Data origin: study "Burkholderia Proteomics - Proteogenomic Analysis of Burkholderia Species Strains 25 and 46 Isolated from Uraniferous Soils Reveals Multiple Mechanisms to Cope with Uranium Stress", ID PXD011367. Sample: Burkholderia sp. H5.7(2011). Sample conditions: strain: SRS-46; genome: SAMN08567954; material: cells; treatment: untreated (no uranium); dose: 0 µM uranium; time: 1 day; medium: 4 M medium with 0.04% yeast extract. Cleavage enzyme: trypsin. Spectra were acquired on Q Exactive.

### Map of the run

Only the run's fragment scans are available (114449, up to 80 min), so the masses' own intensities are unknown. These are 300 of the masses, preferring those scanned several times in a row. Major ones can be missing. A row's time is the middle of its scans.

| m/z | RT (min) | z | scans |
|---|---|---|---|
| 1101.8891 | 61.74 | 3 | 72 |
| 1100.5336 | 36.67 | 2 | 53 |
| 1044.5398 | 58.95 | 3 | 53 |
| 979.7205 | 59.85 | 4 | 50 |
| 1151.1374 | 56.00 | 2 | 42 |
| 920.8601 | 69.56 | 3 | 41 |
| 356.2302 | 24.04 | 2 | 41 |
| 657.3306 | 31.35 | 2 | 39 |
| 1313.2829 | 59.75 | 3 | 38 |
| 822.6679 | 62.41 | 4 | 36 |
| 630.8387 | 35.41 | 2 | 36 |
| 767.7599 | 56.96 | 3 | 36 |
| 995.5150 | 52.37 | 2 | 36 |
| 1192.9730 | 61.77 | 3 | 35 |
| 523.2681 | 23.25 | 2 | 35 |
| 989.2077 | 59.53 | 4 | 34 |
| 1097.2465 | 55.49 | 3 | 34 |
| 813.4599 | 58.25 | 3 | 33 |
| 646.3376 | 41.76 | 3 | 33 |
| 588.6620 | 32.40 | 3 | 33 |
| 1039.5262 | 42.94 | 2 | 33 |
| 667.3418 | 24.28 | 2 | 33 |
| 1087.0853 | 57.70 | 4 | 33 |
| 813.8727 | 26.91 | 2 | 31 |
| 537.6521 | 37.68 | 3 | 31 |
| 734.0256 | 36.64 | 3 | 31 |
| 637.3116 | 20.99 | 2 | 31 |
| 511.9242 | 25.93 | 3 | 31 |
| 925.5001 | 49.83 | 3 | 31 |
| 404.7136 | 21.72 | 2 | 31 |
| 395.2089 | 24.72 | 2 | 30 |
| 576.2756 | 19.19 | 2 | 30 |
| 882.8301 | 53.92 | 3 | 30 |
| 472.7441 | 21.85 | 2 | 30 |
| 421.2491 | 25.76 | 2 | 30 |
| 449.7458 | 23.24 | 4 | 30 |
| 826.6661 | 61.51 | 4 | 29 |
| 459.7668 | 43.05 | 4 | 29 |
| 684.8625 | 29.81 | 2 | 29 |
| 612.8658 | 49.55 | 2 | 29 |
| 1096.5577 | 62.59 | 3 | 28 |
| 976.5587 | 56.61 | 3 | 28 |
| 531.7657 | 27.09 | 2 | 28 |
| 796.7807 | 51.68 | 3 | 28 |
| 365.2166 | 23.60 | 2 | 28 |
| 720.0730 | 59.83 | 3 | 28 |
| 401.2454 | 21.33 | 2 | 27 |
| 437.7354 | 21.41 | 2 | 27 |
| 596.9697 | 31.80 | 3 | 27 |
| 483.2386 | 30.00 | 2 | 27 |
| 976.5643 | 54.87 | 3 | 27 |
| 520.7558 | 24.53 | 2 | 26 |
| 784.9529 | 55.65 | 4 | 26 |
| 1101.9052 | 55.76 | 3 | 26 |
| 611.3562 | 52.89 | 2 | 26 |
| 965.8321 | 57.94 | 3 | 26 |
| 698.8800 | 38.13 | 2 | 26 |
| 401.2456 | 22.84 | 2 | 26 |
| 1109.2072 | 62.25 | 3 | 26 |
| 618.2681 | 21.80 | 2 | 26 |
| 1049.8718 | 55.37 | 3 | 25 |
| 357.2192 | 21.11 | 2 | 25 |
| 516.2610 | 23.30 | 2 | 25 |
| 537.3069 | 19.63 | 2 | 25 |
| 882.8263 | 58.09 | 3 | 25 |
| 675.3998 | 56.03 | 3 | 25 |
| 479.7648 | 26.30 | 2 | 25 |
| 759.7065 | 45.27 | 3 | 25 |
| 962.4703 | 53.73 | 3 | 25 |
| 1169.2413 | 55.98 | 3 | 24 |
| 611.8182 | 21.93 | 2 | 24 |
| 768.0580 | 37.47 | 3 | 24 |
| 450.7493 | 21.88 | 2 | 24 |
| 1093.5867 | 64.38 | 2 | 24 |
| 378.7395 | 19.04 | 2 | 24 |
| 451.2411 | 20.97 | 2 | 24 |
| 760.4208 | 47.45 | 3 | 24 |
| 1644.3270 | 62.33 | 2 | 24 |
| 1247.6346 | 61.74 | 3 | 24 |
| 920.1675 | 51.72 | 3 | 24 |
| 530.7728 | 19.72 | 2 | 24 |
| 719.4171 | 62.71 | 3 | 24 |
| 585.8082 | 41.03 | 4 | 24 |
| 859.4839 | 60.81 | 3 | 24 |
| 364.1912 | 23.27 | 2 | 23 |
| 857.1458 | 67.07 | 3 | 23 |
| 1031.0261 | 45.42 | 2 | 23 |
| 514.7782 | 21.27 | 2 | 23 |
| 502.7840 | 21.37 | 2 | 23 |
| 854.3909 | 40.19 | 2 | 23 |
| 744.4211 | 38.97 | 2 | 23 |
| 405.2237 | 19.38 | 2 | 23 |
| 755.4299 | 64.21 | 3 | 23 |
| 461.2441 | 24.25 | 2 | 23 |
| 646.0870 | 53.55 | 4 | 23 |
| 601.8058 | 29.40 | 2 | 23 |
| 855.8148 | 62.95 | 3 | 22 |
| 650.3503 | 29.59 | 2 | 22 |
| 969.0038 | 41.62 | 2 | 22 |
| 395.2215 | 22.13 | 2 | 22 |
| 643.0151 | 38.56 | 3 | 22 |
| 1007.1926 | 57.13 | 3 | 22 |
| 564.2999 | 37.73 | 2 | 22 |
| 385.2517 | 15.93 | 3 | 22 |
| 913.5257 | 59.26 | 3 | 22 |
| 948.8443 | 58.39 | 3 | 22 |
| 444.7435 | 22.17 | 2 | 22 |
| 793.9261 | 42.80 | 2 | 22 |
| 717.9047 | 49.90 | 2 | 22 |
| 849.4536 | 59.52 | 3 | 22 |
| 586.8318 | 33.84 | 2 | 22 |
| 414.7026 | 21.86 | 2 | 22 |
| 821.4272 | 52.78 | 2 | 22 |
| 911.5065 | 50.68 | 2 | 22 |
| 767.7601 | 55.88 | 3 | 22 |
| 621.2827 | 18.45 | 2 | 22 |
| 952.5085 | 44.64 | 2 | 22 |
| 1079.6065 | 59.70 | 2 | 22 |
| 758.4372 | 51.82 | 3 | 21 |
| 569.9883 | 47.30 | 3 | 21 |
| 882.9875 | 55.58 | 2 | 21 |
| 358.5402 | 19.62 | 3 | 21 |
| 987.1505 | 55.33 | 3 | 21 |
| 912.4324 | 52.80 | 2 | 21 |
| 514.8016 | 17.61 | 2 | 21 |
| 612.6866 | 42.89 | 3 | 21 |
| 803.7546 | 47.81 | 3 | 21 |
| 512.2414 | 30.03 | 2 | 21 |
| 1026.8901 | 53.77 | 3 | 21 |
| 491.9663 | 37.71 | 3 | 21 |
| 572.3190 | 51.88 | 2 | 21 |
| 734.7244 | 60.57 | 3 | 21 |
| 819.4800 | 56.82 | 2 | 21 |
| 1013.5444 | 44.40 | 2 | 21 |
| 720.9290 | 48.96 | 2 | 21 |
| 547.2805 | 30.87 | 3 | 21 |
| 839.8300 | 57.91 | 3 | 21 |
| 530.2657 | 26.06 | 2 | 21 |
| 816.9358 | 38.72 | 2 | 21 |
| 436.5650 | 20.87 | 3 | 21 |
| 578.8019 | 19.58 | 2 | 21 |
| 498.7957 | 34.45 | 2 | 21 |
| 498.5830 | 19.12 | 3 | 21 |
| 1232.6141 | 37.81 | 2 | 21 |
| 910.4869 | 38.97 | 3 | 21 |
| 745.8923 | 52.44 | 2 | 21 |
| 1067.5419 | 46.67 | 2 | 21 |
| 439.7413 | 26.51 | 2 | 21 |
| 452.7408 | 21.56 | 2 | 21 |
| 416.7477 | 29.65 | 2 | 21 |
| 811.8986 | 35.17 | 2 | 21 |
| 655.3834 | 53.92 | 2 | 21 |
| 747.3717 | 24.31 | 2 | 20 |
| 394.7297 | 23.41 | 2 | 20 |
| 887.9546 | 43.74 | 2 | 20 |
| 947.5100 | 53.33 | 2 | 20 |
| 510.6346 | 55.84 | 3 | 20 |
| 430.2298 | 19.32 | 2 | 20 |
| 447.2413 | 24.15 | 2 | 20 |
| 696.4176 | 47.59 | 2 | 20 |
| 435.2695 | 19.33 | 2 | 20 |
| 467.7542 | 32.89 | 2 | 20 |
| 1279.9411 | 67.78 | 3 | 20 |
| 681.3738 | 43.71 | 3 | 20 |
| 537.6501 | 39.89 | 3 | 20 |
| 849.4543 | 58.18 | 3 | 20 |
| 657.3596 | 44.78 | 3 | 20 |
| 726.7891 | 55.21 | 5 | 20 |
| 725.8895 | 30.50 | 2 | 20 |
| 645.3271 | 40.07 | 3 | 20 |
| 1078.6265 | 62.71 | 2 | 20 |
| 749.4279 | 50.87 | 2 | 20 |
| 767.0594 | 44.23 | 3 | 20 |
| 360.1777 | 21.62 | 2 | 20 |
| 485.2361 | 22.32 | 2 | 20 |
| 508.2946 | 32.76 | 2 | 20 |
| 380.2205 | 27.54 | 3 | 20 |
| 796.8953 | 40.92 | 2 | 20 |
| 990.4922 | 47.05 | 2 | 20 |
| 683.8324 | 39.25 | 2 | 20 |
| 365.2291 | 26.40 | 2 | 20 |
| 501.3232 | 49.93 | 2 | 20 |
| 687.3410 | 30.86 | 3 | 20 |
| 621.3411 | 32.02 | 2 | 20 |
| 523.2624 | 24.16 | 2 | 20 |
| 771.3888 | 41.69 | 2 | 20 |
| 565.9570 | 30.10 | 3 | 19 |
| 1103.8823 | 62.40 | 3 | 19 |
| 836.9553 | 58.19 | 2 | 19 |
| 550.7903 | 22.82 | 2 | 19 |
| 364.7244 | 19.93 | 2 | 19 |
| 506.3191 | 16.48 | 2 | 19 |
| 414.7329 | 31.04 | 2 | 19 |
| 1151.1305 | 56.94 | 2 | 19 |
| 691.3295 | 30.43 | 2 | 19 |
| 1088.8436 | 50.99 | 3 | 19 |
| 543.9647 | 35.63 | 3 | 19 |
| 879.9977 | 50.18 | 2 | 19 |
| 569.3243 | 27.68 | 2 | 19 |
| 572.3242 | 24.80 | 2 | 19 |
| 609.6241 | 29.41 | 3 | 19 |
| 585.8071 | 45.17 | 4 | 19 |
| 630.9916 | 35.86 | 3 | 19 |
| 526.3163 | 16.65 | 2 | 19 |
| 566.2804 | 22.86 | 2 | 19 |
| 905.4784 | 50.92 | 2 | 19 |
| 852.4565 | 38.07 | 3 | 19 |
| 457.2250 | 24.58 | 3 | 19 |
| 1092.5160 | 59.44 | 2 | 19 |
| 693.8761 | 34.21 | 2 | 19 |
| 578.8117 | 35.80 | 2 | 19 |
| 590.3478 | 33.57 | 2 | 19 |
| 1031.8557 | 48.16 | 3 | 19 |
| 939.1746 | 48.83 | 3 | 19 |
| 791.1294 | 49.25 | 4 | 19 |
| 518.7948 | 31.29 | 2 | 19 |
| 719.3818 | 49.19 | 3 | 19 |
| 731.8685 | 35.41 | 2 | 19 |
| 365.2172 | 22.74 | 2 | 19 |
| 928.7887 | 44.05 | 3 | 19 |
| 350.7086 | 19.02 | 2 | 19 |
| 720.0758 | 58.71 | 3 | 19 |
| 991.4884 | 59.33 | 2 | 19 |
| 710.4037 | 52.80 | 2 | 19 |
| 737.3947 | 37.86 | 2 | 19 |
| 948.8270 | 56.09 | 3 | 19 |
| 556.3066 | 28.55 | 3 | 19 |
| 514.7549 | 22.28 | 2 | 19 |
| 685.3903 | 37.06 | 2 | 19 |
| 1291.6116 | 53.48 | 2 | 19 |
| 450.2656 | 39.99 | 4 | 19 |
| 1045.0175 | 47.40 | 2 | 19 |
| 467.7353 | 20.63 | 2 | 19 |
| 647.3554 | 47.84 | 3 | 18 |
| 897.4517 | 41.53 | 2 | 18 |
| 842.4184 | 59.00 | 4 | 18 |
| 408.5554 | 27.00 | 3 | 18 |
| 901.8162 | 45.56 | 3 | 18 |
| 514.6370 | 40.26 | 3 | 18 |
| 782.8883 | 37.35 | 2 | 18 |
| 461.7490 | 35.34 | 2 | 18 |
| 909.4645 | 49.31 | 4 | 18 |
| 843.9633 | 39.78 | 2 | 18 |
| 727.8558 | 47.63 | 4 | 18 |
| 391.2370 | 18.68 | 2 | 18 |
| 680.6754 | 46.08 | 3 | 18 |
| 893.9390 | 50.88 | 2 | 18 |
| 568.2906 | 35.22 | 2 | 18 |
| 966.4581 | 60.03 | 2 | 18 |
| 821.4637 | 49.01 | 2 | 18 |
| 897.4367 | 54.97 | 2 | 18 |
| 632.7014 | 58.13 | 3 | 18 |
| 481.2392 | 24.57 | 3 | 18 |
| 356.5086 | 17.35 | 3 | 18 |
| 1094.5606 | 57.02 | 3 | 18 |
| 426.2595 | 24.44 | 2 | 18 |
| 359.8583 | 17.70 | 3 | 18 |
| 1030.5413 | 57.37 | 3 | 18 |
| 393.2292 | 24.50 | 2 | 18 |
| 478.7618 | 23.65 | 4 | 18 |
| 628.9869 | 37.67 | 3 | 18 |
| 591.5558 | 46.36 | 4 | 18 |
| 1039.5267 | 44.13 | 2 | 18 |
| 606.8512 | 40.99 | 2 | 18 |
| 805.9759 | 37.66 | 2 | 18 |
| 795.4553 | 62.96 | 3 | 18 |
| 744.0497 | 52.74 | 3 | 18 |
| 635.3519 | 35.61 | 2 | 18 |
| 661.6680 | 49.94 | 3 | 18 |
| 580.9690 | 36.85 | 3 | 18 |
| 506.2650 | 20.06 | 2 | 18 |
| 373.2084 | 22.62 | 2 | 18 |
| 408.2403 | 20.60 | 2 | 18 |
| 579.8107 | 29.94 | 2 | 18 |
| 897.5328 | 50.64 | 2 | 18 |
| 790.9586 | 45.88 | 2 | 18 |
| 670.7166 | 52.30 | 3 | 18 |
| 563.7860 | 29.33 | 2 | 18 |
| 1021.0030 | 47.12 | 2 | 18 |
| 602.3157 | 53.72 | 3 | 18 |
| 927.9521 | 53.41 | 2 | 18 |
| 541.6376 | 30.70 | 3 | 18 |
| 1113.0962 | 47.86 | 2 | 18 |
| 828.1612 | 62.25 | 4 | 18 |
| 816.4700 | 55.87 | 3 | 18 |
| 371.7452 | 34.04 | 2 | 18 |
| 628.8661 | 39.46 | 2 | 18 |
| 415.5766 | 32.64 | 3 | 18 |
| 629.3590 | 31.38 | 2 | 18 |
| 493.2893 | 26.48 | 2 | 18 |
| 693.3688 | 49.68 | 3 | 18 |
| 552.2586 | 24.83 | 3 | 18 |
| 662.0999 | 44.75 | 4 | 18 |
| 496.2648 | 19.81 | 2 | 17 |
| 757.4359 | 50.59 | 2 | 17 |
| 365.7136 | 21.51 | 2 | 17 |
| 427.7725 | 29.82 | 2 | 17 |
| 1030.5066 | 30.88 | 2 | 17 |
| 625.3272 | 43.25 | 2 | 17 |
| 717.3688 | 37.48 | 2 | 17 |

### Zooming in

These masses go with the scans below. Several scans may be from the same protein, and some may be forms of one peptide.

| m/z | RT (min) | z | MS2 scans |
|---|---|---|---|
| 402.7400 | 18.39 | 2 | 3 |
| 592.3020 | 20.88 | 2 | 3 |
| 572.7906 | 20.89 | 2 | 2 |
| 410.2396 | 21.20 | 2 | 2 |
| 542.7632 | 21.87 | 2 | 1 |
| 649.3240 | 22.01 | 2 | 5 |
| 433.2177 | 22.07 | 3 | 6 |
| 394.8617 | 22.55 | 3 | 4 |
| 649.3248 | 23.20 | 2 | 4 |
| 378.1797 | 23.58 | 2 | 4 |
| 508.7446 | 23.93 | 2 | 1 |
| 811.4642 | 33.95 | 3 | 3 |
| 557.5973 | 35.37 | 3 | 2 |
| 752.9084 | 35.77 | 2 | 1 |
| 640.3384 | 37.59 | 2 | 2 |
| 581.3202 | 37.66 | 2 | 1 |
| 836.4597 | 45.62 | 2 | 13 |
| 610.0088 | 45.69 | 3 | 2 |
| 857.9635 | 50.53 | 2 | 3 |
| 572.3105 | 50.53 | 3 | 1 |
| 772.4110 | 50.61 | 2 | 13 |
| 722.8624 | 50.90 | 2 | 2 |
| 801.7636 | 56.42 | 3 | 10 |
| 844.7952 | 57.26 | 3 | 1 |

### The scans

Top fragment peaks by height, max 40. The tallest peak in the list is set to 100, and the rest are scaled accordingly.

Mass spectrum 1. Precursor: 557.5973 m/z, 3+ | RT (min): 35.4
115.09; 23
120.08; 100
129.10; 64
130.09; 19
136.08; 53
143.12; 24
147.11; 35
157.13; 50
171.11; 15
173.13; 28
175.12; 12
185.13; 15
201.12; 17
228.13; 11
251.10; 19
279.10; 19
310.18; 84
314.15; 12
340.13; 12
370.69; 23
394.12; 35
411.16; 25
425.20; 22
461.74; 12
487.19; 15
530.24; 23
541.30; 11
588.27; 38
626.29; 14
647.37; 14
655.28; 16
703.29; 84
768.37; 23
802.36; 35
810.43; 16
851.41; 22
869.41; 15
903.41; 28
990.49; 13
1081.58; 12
Sequence: FSDHAPLTVDYDYK
ID confidence: 0.99
Protein: Exodeoxyribonuclease III (WS90_26375, A0A103Z9C7, Burkholderia cepacia)
Annotation:
120.08  imm F
129.10  y1-H2O
130.09  y1-NH3
136.08  imm Y
147.11  y1
173.13  internal-TV-CO
201.12  internal-TV
251.10  internal-DY-CO
279.10  internal-DY
310.18  y2
340.13  internal-SDH
394.12  internal-DYD
411.16  internal-SDHA
425.20  y3
487.19  b4
588.27  y4
655.28  b6
703.29  y5
768.37  b7
802.36  y6
851.41  b8-H2O
869.41  b8
903.41  y7

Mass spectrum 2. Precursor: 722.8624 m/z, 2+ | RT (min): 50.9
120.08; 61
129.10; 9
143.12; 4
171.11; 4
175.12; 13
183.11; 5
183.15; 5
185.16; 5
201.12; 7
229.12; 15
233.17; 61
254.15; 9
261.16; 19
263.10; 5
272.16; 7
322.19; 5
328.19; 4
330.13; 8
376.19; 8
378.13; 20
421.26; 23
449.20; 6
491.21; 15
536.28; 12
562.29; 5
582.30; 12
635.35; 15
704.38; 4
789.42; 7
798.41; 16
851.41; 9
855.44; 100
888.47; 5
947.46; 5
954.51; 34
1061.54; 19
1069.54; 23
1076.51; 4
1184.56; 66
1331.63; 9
Sequence: LFDDVGYVDVFR
ID confidence: 0.99
Protein: Exodeoxyribonuclease III (WS90_26375, A0A103Z9C7, Burkholderia cepacia)
Annotation:
120.08  imm F
175.12  y1
233.17  a2
261.16  b2
263.10  internal-FD
322.19  y2
330.13  internal-DDV
376.19  b3
378.13  internal-FDD
421.26  y3
491.21  b4
536.28  y4
635.35  y5
798.41  y6
855.44  y7
954.51  y8
1069.54  y9
1184.56  y10
1331.63  y11

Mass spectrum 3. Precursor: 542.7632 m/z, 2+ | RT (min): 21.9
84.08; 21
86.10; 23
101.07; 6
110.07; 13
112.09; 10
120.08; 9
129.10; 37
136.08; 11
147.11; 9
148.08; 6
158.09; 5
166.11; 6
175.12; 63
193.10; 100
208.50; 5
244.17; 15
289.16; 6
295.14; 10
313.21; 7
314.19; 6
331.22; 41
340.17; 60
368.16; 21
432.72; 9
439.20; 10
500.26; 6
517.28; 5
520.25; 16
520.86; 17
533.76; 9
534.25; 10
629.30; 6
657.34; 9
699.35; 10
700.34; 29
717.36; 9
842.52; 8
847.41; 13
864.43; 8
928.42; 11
Sequence: (cam)-YFAEADRR
ID confidence: 0.85
Protein: Small ribosomal subunit protein uS4 (rpsD, A0AB74D970, Burkholderia ubonensis)
Annotation:
112.09  imm R-NH3
120.08  imm F
136.08  imm Y
158.09  y1-NH3
175.12  y1
193.10  a1
313.21  y2-H2O
314.19  y2-NH3
331.22  y2
340.17  a2
368.16  b2
432.72  y7²⁺
439.20  b3
500.26  y4-NH3
517.28  y4
533.76  prec-H2O²⁺
534.25  prec-NH3²⁺
629.30  y5-NH3
699.35  y6-H2O
700.34  y6-NH3
717.36  y6
847.41  y7-NH3
864.43  y7

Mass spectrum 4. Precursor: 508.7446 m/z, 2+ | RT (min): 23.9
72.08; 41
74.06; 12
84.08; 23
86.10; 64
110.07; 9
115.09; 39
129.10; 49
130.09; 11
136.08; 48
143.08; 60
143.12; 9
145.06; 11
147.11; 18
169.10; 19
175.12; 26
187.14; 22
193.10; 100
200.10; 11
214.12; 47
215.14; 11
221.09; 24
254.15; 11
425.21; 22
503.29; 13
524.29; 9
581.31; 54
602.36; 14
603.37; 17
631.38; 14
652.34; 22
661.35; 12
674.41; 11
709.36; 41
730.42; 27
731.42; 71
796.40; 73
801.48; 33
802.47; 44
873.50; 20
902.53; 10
Sequence: GYSGAGVYSR
ID confidence: 0.99
Protein: Exodeoxyribonuclease III (WS90_26375, A0A103Z9C7, Burkholderia cepacia)
Annotation:
72.08  imm V
136.08  imm Y
175.12  y1
193.10  a2
221.09  b2
425.21  y3
524.29  y4
581.31  y5
652.34  y6
709.36  y7
796.40  y8
Likely interfering peptide: AAAAGAVNTLR (2+, m/z 507.79): b2 143.08, b3 214.12, y4 503.29, y5 602.36, y7 730.42

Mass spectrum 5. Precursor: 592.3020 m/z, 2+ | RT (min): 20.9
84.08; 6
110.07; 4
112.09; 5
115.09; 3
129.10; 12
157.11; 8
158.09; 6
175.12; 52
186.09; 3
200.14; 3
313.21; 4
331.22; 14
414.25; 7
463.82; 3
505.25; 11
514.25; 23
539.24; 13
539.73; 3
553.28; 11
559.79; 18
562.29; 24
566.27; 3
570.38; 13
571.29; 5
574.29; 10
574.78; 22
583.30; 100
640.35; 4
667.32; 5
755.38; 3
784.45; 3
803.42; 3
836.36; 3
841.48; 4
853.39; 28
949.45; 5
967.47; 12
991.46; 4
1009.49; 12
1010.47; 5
Sequence: RYFAEADRR
ID confidence: 0.95
Protein: Small ribosomal subunit protein uS4 (rpsD, A0AB74D970, Burkholderia ubonensis)
Annotation:
112.09  imm R-NH3
157.11  y1-H2O
158.09  y1-NH3
175.12  y1
313.21  y2-H2O
331.22  y2
505.25  b8²⁺
514.25  y8²⁺
583.30  prec-H2O²⁺
667.32  b5
836.36  b7-NH3
853.39  b7
1009.49  b8
1010.47  y8-NH3

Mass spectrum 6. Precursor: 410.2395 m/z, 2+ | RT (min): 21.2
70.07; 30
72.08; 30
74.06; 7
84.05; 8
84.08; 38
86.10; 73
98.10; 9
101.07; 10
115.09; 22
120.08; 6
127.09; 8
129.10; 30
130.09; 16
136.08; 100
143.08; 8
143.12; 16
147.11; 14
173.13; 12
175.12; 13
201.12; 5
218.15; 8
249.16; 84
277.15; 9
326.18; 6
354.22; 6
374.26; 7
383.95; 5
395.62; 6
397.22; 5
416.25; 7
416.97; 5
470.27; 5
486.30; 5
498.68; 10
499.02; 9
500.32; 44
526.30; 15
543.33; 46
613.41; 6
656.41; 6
Sequence: YIGPK(carb)AK
ID confidence: 0.90
Protein: Small ribosomal subunit protein uS4 (rpsD, A0AB74D970, Burkholderia ubonensis)
Annotation:
70.07  imm P
84.08  imm K-NH3
86.10  imm L/I
129.10  y1-H2O
130.09  y1-NH3
136.08  imm Y
147.11  y1
201.12  y2-NH3
218.15  y2
249.16  a2
277.15  b2
326.18  internal-GPK(carb)
397.22  internal-GPK(carb)A
486.30  y4
526.30  y5-NH3
543.33  y5
656.41  y6

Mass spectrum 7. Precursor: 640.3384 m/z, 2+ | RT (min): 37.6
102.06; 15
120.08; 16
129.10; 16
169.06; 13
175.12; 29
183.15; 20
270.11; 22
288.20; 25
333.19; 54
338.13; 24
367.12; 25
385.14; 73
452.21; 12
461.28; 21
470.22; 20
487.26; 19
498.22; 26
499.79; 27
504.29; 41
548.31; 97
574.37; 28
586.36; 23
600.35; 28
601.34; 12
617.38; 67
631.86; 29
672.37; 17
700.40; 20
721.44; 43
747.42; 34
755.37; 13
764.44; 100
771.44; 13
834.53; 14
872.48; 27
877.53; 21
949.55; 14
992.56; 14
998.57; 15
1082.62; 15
Sequence: EGTDLFLK(carb)SAR
ID confidence: 0.90
Protein: Small ribosomal subunit protein uS4 (rpsD, A0AB74D970, Burkholderia ubonensis)
Annotation:
102.06  a1
120.08  imm F
169.06  b2-H2O
175.12  y1
270.11  b3-H2O
333.19  y3
385.14  b4-H2O
487.26  y4-NH3
498.22  b5-H2O
504.29  y4
600.35  y5-NH3
617.38  y5
747.42  y6-NH3
764.44  y6
877.53  y7
992.56  y8

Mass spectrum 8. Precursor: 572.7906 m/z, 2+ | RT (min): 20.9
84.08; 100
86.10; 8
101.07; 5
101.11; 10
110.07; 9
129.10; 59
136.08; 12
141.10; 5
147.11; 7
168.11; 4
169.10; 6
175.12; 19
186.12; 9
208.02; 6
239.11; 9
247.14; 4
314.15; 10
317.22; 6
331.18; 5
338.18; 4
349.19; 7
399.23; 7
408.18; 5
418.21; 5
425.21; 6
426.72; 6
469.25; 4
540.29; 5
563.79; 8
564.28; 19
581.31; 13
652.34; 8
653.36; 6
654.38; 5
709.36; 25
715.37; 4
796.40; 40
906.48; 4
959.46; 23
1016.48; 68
Against scan 4, the neutral mass is about 128.09 Da heavier. Recurring here: that scan's y1, y3, y5, y6, y7 and y8. Moved by the same mass: that scan's b2 to 349.19 (b3 here).
Sequence: KGYSGAGVYSR
ID confidence: 0.99
Protein: Exodeoxyribonuclease III (WS90_26375, A0A103Z9C7, Burkholderia cepacia)
Annotation:
84.08  imm K-NH3
101.11  a1
136.08  imm Y
168.11  b2-H2O
169.10  b2-NH3
175.12  y1
186.12  b2
331.18  b3-H2O
349.19  b3
418.21  b4-H2O
425.21  y3
563.79  prec-H2O²⁺
564.28  b6
581.31  y5
652.34  y6
709.36  y7
796.40  y8
959.46  y9
1016.48  y10

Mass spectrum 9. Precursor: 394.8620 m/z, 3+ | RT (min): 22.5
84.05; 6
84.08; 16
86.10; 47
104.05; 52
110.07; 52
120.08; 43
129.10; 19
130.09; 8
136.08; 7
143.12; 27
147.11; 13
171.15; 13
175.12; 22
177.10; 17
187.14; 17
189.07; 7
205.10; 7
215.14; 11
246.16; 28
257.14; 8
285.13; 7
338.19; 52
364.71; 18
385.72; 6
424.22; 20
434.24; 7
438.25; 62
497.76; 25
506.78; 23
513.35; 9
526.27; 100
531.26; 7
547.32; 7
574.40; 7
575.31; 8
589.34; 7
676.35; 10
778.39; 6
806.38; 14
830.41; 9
Sequence: MGFGSTRAEAR
ID confidence: 0.99
Protein: Small ribosomal subunit protein uS4 (rpsD, A0AB74D970, Burkholderia ubonensis)
Annotation:
84.05  imm E-H2O
104.05  imm M
120.08  imm F
175.12  y1
189.07  b2
246.16  y2
424.22  y8²⁺
497.76  y9²⁺
526.27  y10²⁺
830.41  y8-NH3

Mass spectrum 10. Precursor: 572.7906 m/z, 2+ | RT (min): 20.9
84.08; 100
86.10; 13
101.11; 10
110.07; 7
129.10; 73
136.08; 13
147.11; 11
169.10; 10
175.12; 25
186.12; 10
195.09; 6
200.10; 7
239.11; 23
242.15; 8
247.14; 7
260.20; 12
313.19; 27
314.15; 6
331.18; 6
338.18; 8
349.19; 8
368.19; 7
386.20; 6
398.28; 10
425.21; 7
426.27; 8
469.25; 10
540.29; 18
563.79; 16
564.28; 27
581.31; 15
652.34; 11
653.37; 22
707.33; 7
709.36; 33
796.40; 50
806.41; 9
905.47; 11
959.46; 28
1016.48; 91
Same precursor as scan 8 and at about the same time. The peaks in common include that scan's y1, y3, y5, y6, y7, y8, y9 and y10.
Sequence: KGYSGAGVYSR
ID confidence: 0.99
Protein: Exodeoxyribonuclease III (WS90_26375, A0A103Z9C7, Burkholderia cepacia)
Annotation:
84.08  imm K-NH3
101.11  a1
136.08  imm Y
169.10  b2-NH3
175.12  y1
186.12  b2
331.18  b3-H2O
349.19  b3
425.21  y3
563.79  prec-H2O²⁺
564.28  b6
581.31  y5
652.34  y6
709.36  y7
796.40  y8
959.46  y9
1016.48  y10

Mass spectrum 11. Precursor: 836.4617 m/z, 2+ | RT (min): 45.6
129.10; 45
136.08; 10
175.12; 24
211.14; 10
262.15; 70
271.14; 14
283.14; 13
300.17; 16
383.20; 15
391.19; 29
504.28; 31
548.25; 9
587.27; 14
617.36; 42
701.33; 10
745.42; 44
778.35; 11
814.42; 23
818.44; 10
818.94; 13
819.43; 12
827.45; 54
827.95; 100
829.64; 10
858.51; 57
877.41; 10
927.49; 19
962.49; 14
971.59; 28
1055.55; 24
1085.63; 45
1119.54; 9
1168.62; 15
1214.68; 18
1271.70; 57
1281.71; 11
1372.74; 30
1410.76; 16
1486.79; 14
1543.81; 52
Sequence: KGNTGENLLQLLESR
ID confidence: 0.99
Protein: Small ribosomal subunit protein uS4 (rpsD, A0AB74D970, Burkholderia ubonensis)
Annotation:
175.12  y1
262.15  y2
283.14  b3-NH3
300.17  b3
383.20  b4-H2O
391.19  y3
504.28  y4
587.27  b6
617.36  y5
701.33  b7
745.42  y6
827.45  prec-H2O²⁺
827.95  prec-NH3²⁺
858.51  y7
927.49  b9
971.59  y8
1055.55  b10
1085.63  y9
1168.62  b11
1214.68  y10
1271.70  y11
1281.71  b12
1372.74  y12
1410.76  b13
1486.79  y13
1543.81  y14

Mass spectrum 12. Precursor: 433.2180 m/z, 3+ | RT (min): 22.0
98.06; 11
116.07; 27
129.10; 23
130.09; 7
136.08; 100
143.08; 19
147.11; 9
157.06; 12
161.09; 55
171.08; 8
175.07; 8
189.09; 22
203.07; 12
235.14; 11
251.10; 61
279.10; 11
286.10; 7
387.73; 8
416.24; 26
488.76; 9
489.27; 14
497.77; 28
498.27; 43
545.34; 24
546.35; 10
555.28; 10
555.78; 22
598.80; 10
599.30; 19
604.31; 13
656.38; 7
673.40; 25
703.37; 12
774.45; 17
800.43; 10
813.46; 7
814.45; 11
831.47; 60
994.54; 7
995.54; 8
Sequence: TSDYGTQLREK
ID confidence: 0.99
Protein: Small ribosomal subunit protein uS4 (rpsD, A0AB74D970, Burkholderia ubonensis)
Annotation:
129.10  y1-H2O
130.09  y1-NH3
136.08  imm Y
147.11  y1
161.09  a2
171.08  b2-H2O
175.07  internal-SD-CO
189.09  b2
203.07  internal-SD
251.10  internal-DY-CO
279.10  internal-DY
286.10  b3-H2O
387.73  y6²⁺
416.24  y7²⁺
488.76  y8-H2O²⁺
497.77  y8²⁺
545.34  y4
555.28  y9²⁺
598.80  y10²⁺
656.38  y5-NH3
673.40  y5
774.45  y6
813.46  y7-H2O
831.47  y7
994.54  y8
995.54  y8+i

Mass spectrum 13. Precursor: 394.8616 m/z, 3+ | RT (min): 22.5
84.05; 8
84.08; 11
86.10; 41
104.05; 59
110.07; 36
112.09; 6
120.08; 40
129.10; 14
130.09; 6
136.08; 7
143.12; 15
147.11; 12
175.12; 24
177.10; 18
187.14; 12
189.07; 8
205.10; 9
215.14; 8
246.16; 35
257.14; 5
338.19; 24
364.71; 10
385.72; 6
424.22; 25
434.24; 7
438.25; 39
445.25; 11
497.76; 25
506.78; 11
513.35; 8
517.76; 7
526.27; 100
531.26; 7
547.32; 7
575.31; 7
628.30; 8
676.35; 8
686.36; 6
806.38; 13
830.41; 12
Same precursor as scan 9 and at about the same time. Recurring here: that scan's b2, y1, y2, y8²⁺, y9²⁺ and y10²⁺.
Sequence: MGFGSTRAEAR
ID confidence: 0.99
Protein: Small ribosomal subunit protein uS4 (rpsD, A0AB74D970, Burkholderia ubonensis)
Annotation:
84.05  imm E-H2O
104.05  imm M
112.09  imm R-NH3
120.08  imm F
175.12  y1
177.10  internal-GF-CO
189.07  b2
205.10  internal-GF
246.16  y2
424.22  y8²⁺
497.76  y9²⁺
517.76  y10-NH3²⁺
526.27  y10²⁺
686.36  y6-NH3
830.41  y8-NH3

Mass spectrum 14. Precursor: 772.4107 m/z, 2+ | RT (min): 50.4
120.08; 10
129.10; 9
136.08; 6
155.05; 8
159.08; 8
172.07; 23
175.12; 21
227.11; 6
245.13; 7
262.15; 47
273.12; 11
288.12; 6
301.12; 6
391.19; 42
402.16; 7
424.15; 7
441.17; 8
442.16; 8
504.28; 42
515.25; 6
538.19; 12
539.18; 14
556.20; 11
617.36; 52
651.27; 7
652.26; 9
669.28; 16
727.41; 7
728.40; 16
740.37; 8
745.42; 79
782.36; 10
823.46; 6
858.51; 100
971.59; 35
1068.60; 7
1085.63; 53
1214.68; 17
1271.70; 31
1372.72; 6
Relative to scan 11, the neutral mass is about 128.10 Da lighter. Recurring here: that scan's y4, y5, y6, y7, y8, y9, y10 and y11.
Sequence: GNTGENLLQLLESR
ID confidence: 0.99
Protein: Small ribosomal subunit protein uS4 (rpsD, A0AB74D970, Burkholderia ubonensis)
Annotation:
155.05  b2-NH3
159.08  internal-TG
172.07  b2
175.12  y1
245.13  a3
262.15  y2
273.12  b3
288.12  internal-TGE
301.12  internal-GEN
391.19  y3
402.16  internal-NTGE
441.17  b5-H2O
442.16  b5-NH3
504.28  y4
556.20  b6-NH3
617.36  y5
669.28  b7-NH3
727.41  y6-H2O
728.40  y6-NH3
745.42  y6
782.36  b8-NH3
858.51  y7
971.59  y8
1068.60  y9-NH3
1085.63  y9
1214.68  y10
1271.70  y11

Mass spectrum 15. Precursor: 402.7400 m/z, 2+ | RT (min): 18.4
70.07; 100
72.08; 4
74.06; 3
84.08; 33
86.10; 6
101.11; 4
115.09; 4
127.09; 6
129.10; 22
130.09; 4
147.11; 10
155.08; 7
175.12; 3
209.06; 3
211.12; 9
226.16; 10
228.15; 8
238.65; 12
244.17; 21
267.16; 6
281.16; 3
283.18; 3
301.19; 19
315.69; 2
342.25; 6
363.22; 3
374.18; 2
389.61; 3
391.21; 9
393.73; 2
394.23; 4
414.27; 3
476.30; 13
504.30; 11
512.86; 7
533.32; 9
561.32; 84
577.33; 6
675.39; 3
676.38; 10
Sequence: ARYIGPK
ID confidence: 0.99
Protein: Small ribosomal subunit protein uS4 (rpsD, A0AB74D970, Burkholderia ubonensis)
Annotation:
70.07  imm P
84.08  imm K-NH3
86.10  imm L/I
101.11  imm K
127.09  internal-GP-CO
129.10  y1-H2O
130.09  y1-NH3
147.11  y1
155.08  internal-GP
211.12  b2-NH3
226.16  y2-H2O
228.15  b2
244.17  y2
281.16  b5²⁺
283.18  y3-H2O
301.19  y3
363.22  a3
374.18  b3-NH3
391.21  b3
393.73  prec-H2O²⁺
394.23  prec-NH3²⁺
414.27  y4
476.30  a4
504.30  b4
533.32  a5
561.32  b5
577.33  y5

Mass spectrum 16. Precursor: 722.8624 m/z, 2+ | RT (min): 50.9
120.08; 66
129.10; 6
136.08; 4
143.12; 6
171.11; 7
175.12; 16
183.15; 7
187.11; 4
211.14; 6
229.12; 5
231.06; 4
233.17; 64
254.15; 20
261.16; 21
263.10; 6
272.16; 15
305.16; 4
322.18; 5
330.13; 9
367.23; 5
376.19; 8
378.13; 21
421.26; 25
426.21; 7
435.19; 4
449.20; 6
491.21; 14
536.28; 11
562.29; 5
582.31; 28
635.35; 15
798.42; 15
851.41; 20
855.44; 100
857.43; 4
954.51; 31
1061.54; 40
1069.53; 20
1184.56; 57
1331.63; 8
The same precursor as scan 2 and at about the same time. Recurring here: scan 2's y4, y5, y6, y7, y8, y9, y10 and y11.
Sequence: LFDDVGYVDVFR
ID confidence: 0.99
Protein: Exodeoxyribonuclease III (WS90_26375, A0A103Z9C7, Burkholderia cepacia)
Annotation:
120.08  imm F
136.08  imm Y
175.12  y1
231.06  internal-DD
233.17  a2
261.16  b2
263.10  internal-FD
305.16  y2-NH3
322.18  y2
330.13  internal-DDV
376.19  b3
378.13  internal-FDD
421.26  y3
435.19  internal-DVGY
491.21  b4
536.28  y4
635.35  y5
798.42  y6
855.44  y7
954.51  y8
1069.53  y9
1184.56  y10
1331.63  y11

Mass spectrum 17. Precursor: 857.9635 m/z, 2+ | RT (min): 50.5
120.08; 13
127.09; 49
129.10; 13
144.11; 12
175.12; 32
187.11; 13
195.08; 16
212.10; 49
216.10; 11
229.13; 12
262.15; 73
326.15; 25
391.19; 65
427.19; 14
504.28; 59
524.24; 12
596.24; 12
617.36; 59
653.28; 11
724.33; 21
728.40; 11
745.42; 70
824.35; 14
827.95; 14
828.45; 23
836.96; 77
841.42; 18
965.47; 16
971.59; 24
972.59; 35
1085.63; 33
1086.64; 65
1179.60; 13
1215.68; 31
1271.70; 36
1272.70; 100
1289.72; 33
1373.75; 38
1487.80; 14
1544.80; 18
Relative to scan 11, this peptide measures about 43.00 Da heavier. Shared peaks include that scan's y2, y3, y4, y5, y6, y8, y9 and y11.
Sequence: K(carb)GNTGENLLQLLESR
ID confidence: 0.65
Could also be: (carb)-KGNTGENLLQLLESR [0.20]
Positional isomers that this scan does not fully resolve.
Protein: Small ribosomal subunit protein uS4 (rpsD, A0AB74D970, Burkholderia ubonensis)
Annotation for the first candidate:
144.11  a1
175.12  y1
212.10  b2-NH3
216.10  internal-NT
229.13  b2
262.15  y2
326.15  b3-NH3
391.19  y3
427.19  b4-NH3
504.28  y4
617.36  y5
728.40  y6-NH3
745.42  y6
971.59  y8
1085.63  y9
1271.70  y11

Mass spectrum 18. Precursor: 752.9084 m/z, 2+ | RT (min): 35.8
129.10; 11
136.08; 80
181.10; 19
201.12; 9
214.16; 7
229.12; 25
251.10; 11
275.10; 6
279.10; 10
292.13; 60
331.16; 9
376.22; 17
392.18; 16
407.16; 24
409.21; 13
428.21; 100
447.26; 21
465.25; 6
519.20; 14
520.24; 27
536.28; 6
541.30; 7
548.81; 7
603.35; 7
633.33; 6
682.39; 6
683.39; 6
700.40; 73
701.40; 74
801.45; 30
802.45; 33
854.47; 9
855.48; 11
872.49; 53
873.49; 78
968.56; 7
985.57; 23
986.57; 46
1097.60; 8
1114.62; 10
Sequence: IDYQIATPGVAGTAK
ID confidence: 0.99
Protein: Exodeoxyribonuclease III (WS90_26375, A0A103Z9C7, Burkholderia cepacia)
Annotation:
129.10  y1-H2O
136.08  imm Y
201.12  a2
229.12  b2
251.10  internal-DY-CO
279.10  internal-DY
292.13  internal-YQ
376.22  y4
392.18  b3
407.16  internal-DYQ
447.26  y5
520.24  b4
603.35  y7
633.33  b5
682.39  y8-H2O
700.40  y8
801.45  y9
854.47  y10-H2O
872.49  y10
985.57  y11

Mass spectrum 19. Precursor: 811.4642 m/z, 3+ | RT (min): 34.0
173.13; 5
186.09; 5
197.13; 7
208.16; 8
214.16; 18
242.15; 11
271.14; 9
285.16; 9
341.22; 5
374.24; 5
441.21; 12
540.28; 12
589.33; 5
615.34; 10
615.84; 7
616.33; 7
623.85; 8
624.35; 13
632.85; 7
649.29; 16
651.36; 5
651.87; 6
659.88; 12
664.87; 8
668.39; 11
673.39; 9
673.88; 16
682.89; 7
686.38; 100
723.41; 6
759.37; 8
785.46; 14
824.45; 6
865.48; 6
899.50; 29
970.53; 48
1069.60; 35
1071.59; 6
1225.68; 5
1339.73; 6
Sequence: QLVSHKSITVNGVVANVPSQQVK
ID confidence: 0.99
Protein: Small ribosomal subunit protein uS4 (rpsD, A0AB74D970, Burkholderia ubonensis)
Annotation:
186.09  internal-AN
197.13  internal-VP
214.16  a2
242.15  b2
271.14  internal-VNG
285.16  internal-VAN
341.22  b3
374.24  y3
441.21  internal-PSQQ
540.28  internal-PSQQV
589.33  y5
623.85  b12-H2O²⁺
624.35  b12-NH3²⁺
632.85  b12²⁺
673.39  b13-H2O²⁺
686.38  y6
723.41  b14-NH3²⁺
785.46  y7
865.48  b17-NH3²⁺
899.50  y8
970.53  y9
1069.60  y10
1339.73  y13

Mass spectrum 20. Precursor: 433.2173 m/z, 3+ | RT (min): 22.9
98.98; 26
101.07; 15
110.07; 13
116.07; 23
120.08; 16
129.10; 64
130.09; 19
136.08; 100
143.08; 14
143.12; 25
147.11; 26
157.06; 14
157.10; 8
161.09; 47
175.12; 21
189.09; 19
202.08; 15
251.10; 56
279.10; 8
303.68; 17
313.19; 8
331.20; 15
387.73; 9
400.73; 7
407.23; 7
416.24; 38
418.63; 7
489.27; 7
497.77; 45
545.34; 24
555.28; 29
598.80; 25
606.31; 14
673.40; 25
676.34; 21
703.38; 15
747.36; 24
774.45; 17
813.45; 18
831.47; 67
Same precursor as scan 12. The peaks in common include scan 12's y5, y6, y6²⁺, y7, y7²⁺, y8²⁺, y9²⁺ and y10²⁺.
Sequence: TSDYGTQLREK
ID confidence: 0.99
Protein: Small ribosomal subunit protein uS4 (rpsD, A0AB74D970, Burkholderia ubonensis)
Annotation:
101.07  imm Q
129.10  y1-H2O
130.09  y1-NH3
136.08  imm Y
147.11  y1
161.09  a2
189.09  b2
251.10  internal-DY-CO
279.10  internal-DY
387.73  y6²⁺
407.23  y7-H2O²⁺
416.24  y7²⁺
497.77  y8²⁺
545.34  y4
555.28  y9²⁺
598.80  y10²⁺
673.40  y5
774.45  y6
813.45  y7-H2O
831.47  y7

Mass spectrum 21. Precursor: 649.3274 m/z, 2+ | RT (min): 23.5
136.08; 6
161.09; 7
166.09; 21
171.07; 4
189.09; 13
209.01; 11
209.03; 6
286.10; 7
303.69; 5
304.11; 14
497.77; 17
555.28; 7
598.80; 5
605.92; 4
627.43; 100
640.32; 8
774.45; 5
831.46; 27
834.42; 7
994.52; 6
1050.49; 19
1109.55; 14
Same neutral mass as scan 12, at another charge. Shared peaks include that scan's b2, y6, y7, y8, y8²⁺, y9²⁺ and y10²⁺.
Sequence: TSDYGTQLREK
ID confidence: 0.99
Protein: Small ribosomal subunit protein uS4 (rpsD, A0AB74D970, Burkholderia ubonensis)
Annotation:
136.08  imm Y
161.09  a2
171.07  b2-H2O
189.09  b2
286.10  b3-H2O
304.11  b3
497.77  y8²⁺
555.28  y9²⁺
598.80  y10²⁺
640.32  prec-H2O²⁺
774.45  y6
831.46  y7
994.52  y8
1109.55  y9

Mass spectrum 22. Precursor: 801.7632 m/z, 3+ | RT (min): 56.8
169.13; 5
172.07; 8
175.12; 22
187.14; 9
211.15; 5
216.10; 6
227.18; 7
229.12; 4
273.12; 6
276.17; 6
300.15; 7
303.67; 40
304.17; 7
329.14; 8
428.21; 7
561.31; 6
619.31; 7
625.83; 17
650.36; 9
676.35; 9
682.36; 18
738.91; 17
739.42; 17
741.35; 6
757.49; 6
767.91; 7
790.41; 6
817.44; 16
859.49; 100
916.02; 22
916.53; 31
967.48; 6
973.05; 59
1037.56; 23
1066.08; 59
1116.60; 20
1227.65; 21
Compared with scan 14, the neutral mass is about 859.46 Da heavier. Shared peaks include scan 14's b2, b3 and y1.
Sequence: GNTGENLLQLLESRLDNVVYR
ID confidence: 0.99
Protein: Small ribosomal subunit protein uS4 (rpsD, A0AB74D970, Burkholderia ubonensis)
Annotation:
172.07  b2
175.12  y1
216.10  internal-NT
227.18  internal-LL
229.12  internal-LD
273.12  b3
329.14  internal-DNV
428.21  internal-DNVV
561.31  y9²⁺
625.83  y10²⁺
650.36  y5
682.36  y11²⁺
738.91  y12²⁺
739.42  y12²⁺+i
859.49  y14²⁺
916.02  y15²⁺
916.53  y15²⁺+i
973.05  y16²⁺
1037.56  y17²⁺
1066.08  y18²⁺
1116.60  y19²⁺

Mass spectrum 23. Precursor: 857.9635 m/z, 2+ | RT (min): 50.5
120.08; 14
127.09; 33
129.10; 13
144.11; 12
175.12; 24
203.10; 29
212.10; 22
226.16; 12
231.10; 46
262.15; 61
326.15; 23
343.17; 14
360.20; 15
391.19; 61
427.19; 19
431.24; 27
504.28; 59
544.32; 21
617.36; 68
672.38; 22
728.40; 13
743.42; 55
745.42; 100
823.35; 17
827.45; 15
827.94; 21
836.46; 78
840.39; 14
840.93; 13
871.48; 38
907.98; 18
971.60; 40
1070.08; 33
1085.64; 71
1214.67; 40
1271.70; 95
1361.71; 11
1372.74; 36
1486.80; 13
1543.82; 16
Against scan 11, the neutral mass is about 43.00 Da heavier. Shared peaks include scan 11's y6, y8, y9, y10, y11, y12, y13 and y14. Moved by the same mass: scan 11's b3 to 343.17.
Sequence: K(carb)GNTGENLLQLLESR
ID confidence: 0.50
Could also be: (carb)-KGNTGENLLQLLESR [0.35]
Positional isomers that this scan does not fully resolve.
Protein: Small ribosomal subunit protein uS4 (rpsD, A0AB74D970, Burkholderia ubonensis)
Annotation for the first candidate:
144.11  a1
175.12  y1
212.10  b2-NH3
262.15  y2
326.15  b3-NH3
343.17  b3
391.19  y3
427.19  b4-NH3
504.28  y4
617.36  y5
728.40  y6-NH3
745.42  y6
840.39  b8-NH3
971.60  y8
1085.64  y9
1214.67  y10
1271.70  y11
1372.74  y12
1486.80  y13
1543.82  y14

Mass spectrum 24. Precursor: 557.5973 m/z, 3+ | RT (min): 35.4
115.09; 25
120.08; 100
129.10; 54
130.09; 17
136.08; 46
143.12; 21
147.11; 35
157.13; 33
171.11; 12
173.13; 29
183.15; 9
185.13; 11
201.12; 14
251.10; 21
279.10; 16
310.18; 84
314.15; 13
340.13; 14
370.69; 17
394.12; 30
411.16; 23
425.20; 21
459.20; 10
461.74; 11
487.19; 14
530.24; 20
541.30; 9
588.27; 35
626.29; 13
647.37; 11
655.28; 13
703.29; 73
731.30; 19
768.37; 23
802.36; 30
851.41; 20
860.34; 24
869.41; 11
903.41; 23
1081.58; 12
Same precursor as scan 1 and at about the same time. Recurring here: scan 1's b8, y1, y2, y3, y4, y5, y6 and y7.
Sequence: FSDHAPLTVDYDYK
ID confidence: 0.99
Protein: Exodeoxyribonuclease III (WS90_26375, A0A103Z9C7, Burkholderia cepacia)
Annotation:
120.08  imm F
129.10  y1-H2O
130.09  y1-NH3
136.08  imm Y
147.11  y1
173.13  internal-TV-CO
201.12  internal-TV
251.10  internal-DY-CO
279.10  internal-DY
310.18  y2
340.13  internal-SDH
394.12  internal-DYD
411.16  internal-SDHA
425.20  y3
459.20  a4
487.19  b4
588.27  y4
655.28  b6
703.29  y5
768.37  b7
802.36  y6
851.41  b8-H2O
869.41  b8
903.41  y7

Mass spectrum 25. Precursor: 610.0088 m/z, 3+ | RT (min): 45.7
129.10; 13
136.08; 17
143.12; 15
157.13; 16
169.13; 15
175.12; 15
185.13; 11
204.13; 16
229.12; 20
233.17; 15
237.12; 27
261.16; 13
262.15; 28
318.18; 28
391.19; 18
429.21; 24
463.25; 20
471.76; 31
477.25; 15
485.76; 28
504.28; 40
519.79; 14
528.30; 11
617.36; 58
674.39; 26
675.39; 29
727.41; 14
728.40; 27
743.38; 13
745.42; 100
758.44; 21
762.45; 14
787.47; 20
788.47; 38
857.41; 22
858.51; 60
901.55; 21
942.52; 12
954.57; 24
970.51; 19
Compared with scan 11, this peptide measures about 156.10 Da heavier. Shared peaks include that scan's y1, y2, y3, y4, y5, y6 and y7. Shifted by that mass: that scan's b6 to 743.38 (b7 here).
Sequence: RKGNTGENLLQLLESR
ID confidence: 0.99
Protein: Small ribosomal subunit protein uS4 (rpsD, A0AB74D970, Burkholderia ubonensis)
Annotation:
175.12  y1
262.15  y2
391.19  y3
429.21  b8²⁺
477.25  b9-NH3²⁺
485.76  b9²⁺
504.28  y4
617.36  y5
727.41  y6-H2O
728.40  y6-NH3
743.38  b7
745.42  y6
858.51  y7
954.57  y8-NH3
970.51  b9

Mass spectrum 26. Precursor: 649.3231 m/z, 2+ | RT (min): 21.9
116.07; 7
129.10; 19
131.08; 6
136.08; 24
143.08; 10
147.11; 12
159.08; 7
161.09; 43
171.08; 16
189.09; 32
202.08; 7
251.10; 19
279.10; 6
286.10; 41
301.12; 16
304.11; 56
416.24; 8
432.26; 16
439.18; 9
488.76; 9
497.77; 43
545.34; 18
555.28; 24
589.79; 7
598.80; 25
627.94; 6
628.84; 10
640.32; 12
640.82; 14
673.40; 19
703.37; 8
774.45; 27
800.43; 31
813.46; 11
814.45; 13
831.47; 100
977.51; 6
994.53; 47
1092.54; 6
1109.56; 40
The same neutral mass as scan 12, in a different charge state and at about the same time. The peaks in common include scan 12's y5, y6, y7, y7²⁺, y8, y8²⁺, y9²⁺ and y10²⁺.
Sequence: TSDYGTQLREK
ID confidence: 0.99
Protein: Small ribosomal subunit protein uS4 (rpsD, A0AB74D970, Burkholderia ubonensis)
Annotation:
129.10  y1-H2O
131.08  internal-GT-CO
136.08  imm Y
147.11  y1
159.08  internal-GT
161.09  a2
171.08  b2-H2O
189.09  b2
251.10  internal-DY-CO
279.10  internal-DY
286.10  b3-H2O
304.11  b3
416.24  y7²⁺
432.26  y3
488.76  y8-H2O²⁺
497.77  y8²⁺
545.34  y4
555.28  y9²⁺
589.79  y10-H2O²⁺
598.80  y10²⁺
640.32  prec-H2O²⁺
640.82  prec-H2O²⁺+i
673.40  y5
774.45  y6
813.46  y7-H2O
814.45  y7-NH3
831.47  y7
977.51  y8-NH3
994.53  y8
1092.54  y9-NH3
1109.56  y9

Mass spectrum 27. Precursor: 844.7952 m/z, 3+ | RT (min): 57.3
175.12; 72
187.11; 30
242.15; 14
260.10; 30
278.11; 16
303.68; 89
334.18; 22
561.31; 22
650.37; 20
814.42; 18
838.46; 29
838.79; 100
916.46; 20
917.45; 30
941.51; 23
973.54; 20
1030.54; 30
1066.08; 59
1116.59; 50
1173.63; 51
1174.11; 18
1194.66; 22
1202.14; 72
Sequence: KGNTGENLLQLLESRLDNVVYR isolated at M+1
ID confidence: 0.90
Protein: Small ribosomal subunit protein uS4 (rpsD, A0AB74D970, Burkholderia ubonensis)
Annotation:
175.12  y1
242.15  internal-LQ
561.31  y9²⁺
650.37  y5
814.42  b8
838.46  prec-H2O³⁺
838.79  prec-NH3³⁺
941.51  b17²⁺
1066.08  y18²⁺
1116.59  y19²⁺
1173.63  y20²⁺
1202.14  y21²⁺

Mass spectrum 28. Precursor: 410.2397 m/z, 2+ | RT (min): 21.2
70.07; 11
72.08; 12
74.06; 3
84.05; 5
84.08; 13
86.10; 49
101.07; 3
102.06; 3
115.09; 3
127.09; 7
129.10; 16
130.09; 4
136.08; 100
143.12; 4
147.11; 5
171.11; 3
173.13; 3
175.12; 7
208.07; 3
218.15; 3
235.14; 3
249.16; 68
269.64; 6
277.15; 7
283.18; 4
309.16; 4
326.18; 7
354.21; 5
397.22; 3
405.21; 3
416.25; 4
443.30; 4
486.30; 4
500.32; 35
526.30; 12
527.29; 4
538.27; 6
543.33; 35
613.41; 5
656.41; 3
The same precursor as scan 6 and at about the same time. The peaks in common include scan 6's b2, y1, y2, y4, y5 and y6.
Sequence: YIGPK(carb)AK
ID confidence: 0.90
Protein: Small ribosomal subunit protein uS4 (rpsD, A0AB74D970, Burkholderia ubonensis)
Annotation:
70.07  imm P
84.08  imm K-NH3
86.10  imm L/I
129.10  y1-H2O
130.09  y1-NH3
136.08  imm Y
143.12  internal-IG-CO
147.11  y1
171.11  internal-IG
218.15  y2
235.14  y4-NH3²⁺
249.16  a2
277.15  b2
326.18  internal-GPK(carb)
397.22  internal-GPK(carb)A
486.30  y4
526.30  y5-NH3
543.33  y5
656.41  y6

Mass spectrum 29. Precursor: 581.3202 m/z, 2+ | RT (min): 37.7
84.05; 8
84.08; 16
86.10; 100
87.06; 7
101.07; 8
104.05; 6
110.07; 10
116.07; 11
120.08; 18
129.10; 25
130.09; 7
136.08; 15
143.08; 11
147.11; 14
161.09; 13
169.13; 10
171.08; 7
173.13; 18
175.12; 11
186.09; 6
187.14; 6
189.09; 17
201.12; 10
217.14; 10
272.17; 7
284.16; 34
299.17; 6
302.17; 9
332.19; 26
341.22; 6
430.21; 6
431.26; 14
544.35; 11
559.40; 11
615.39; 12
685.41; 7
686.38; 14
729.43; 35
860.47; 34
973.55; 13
Sequence: STLMNALVGQK
ID confidence: 0.99
Protein: GTPase Era (era, A0A102NBG0, Burkholderia ubonensis)
Annotation:
84.05  imm Q-NH3
84.08  imm K-NH3
86.10  imm L/I
87.06  imm N
101.07  imm Q
104.05  imm M
129.10  y1-H2O
130.09  y1-NH3
147.11  y1
161.09  a2
171.08  b2-H2O
186.09  internal-NA
189.09  b2
284.16  b3-H2O
299.17  internal-NAL
302.17  b3
332.19  y3
341.22  internal-ALVG
430.21  internal-LMNA
431.26  y4
544.35  y5
615.39  y6
729.43  y7
860.47  y8
973.55  y9

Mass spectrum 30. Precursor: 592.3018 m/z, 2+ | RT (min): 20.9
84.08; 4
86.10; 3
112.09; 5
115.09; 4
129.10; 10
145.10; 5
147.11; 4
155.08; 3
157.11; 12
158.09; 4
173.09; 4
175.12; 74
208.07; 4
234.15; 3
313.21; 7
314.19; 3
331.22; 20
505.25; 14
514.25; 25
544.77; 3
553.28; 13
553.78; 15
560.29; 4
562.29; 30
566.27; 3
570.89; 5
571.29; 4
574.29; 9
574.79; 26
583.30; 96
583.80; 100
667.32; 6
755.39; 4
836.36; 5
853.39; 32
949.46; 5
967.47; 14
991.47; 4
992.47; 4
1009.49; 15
The same precursor as scan 5 and at about the same time. The peaks in common include scan 5's b5, b7, b8, b8²⁺, y1, y2 and y8²⁺.
Sequence: RYFAEADRR
ID confidence: 0.99
Protein: Small ribosomal subunit protein uS4 (rpsD, A0AB74D970, Burkholderia ubonensis)
Annotation:
112.09  imm R-NH3
157.11  y1-H2O
158.09  y1-NH3
175.12  y1
313.21  y2-H2O
314.19  y2-NH3
331.22  y2
505.25  b8²⁺
514.25  y8²⁺
583.30  prec-H2O²⁺
583.80  prec-H2O²⁺+i
667.32  b5
836.36  b7-NH3
853.39  b7
991.47  b8-H2O
992.47  b8-NH3
1009.49  b8

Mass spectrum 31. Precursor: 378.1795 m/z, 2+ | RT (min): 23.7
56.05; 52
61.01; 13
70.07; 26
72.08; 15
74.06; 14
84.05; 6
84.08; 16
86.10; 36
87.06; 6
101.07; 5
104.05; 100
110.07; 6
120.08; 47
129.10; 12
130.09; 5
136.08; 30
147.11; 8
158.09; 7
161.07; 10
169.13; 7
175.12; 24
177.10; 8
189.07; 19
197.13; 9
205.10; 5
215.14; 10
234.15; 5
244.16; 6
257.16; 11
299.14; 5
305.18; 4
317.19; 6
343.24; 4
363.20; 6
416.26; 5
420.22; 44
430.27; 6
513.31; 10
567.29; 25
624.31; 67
Sequence: MGFGSTR
ID confidence: 0.99
Protein: Small ribosomal subunit protein uS4 (rpsD, A0AB74D970, Burkholderia ubonensis)
Annotation:
74.06  imm T
104.05  imm M
120.08  imm F
158.09  y1-NH3
161.07  a2
175.12  y1
177.10  internal-GF-CO
189.07  b2
205.10  internal-GF
363.20  y3
420.22  y4
567.29  y5
624.31  y6

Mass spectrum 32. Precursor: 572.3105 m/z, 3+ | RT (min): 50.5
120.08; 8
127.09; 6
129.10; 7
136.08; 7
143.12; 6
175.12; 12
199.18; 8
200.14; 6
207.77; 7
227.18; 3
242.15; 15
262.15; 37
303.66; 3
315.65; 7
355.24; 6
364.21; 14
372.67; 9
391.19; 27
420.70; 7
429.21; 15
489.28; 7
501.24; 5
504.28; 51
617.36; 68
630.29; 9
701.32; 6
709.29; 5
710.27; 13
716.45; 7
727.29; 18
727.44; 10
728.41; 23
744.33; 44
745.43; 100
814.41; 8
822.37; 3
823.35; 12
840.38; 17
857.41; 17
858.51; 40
Sequence: (carb)-KGNTGENLLQLLESR
ID confidence: 0.45
Could also be: K(carb)GNTGENLLQLLESR [0.10]
Positional isomers that this scan does not fully resolve.
Protein: Small ribosomal subunit protein uS4 (rpsD, A0AB74D970, Burkholderia ubonensis), if the peptide is right
Annotation for the first candidate:
175.12  y1
199.18  internal-LL-CO
227.18  internal-LL
242.15  internal-LQ
262.15  y2
315.65  b6²⁺
355.24  internal-LLQ
364.21  y6-H2O²⁺
372.67  b7²⁺
391.19  y3
420.70  b8-NH3²⁺
429.21  b8²⁺
501.24  b5
504.28  y4
617.36  y5
630.29  b6
744.33  b7
745.43  y6
840.38  b8-NH3
857.41  b8
858.51  y7

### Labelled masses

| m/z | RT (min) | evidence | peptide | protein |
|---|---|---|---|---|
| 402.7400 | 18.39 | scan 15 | ARYIGPK | rpsD |
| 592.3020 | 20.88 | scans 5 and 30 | RYFAEADRR | rpsD |
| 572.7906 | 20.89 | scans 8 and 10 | KGYSGAGVYSR | Exodeoxyribonuclease III (A0A103Z9C7) |
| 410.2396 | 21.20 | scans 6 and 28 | YIGPK(carb)AK | rpsD |
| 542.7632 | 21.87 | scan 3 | (cam)-YFAEADRR | rpsD |
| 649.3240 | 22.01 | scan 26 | TSDYGTQLREK | rpsD |
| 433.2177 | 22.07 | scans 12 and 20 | TSDYGTQLREK | rpsD |
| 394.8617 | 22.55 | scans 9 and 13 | MGFGSTRAEAR | rpsD |
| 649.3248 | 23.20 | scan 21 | TSDYGTQLREK | rpsD |
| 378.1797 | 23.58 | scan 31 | MGFGSTR | rpsD |
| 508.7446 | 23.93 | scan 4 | GYSGAGVYSR | Exodeoxyribonuclease III (A0A103Z9C7) |
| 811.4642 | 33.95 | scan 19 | QLVSHKSITVNGVVANVPSQQVK | rpsD |
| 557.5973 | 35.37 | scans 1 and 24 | FSDHAPLTVDYDYK | Exodeoxyribonuclease III (A0A103Z9C7) |
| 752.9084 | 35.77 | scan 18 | IDYQIATPGVAGTAK | Exodeoxyribonuclease III (A0A103Z9C7) |
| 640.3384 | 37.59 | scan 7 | EGTDLFLK(carb)SAR | rpsD |
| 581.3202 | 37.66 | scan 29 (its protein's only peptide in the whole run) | STLMNALVGQK | era (rests on one peptide) |
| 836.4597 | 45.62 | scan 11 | KGNTGENLLQLLESR | rpsD |
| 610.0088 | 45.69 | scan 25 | RKGNTGENLLQLLESR | rpsD |
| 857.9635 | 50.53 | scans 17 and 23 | K(carb)GNTGENLLQLLESR (site uncertain) | rpsD |
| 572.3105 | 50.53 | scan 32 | (carb)-KGNTGENLLQLLESR (only a guess) | rpsD, if the peptide is right |
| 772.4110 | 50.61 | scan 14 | GNTGENLLQLLESR | rpsD |
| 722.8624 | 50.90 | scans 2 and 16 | LFDDVGYVDVFR | Exodeoxyribonuclease III (A0A103Z9C7) |
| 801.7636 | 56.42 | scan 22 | GNTGENLLQLLESRLDNVVYR | rpsD |
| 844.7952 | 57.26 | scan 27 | KGNTGENLLQLLESRLDNVVYR isolated at M+1 | rpsD |

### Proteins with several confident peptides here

- Scans 1, 2, 4, 8, 10, 16, 18 and 24: 5 peptides of Exodeoxyribonuclease III (WS90_26375, A0A103Z9C7, Burkholderia cepacia). These scans cover residues 64-74, 181-192, 219-233 and 243-256 of its 257 residues.
- Scans 3, 5, 6, 7, 9, 11, 12, 13, 14, 15, 17, 19, 20, 21, 22, 23, 25, 26, 27, 28, 30 and 31: 14 peptides of Small ribosomal subunit protein uS4 (rpsD, A0AB74D970, Burkholderia ubonensis). These scans cover residues 2-10, 15-25, 49-59 and 75-139 of its 207 residues. Scan 32 may belong here too.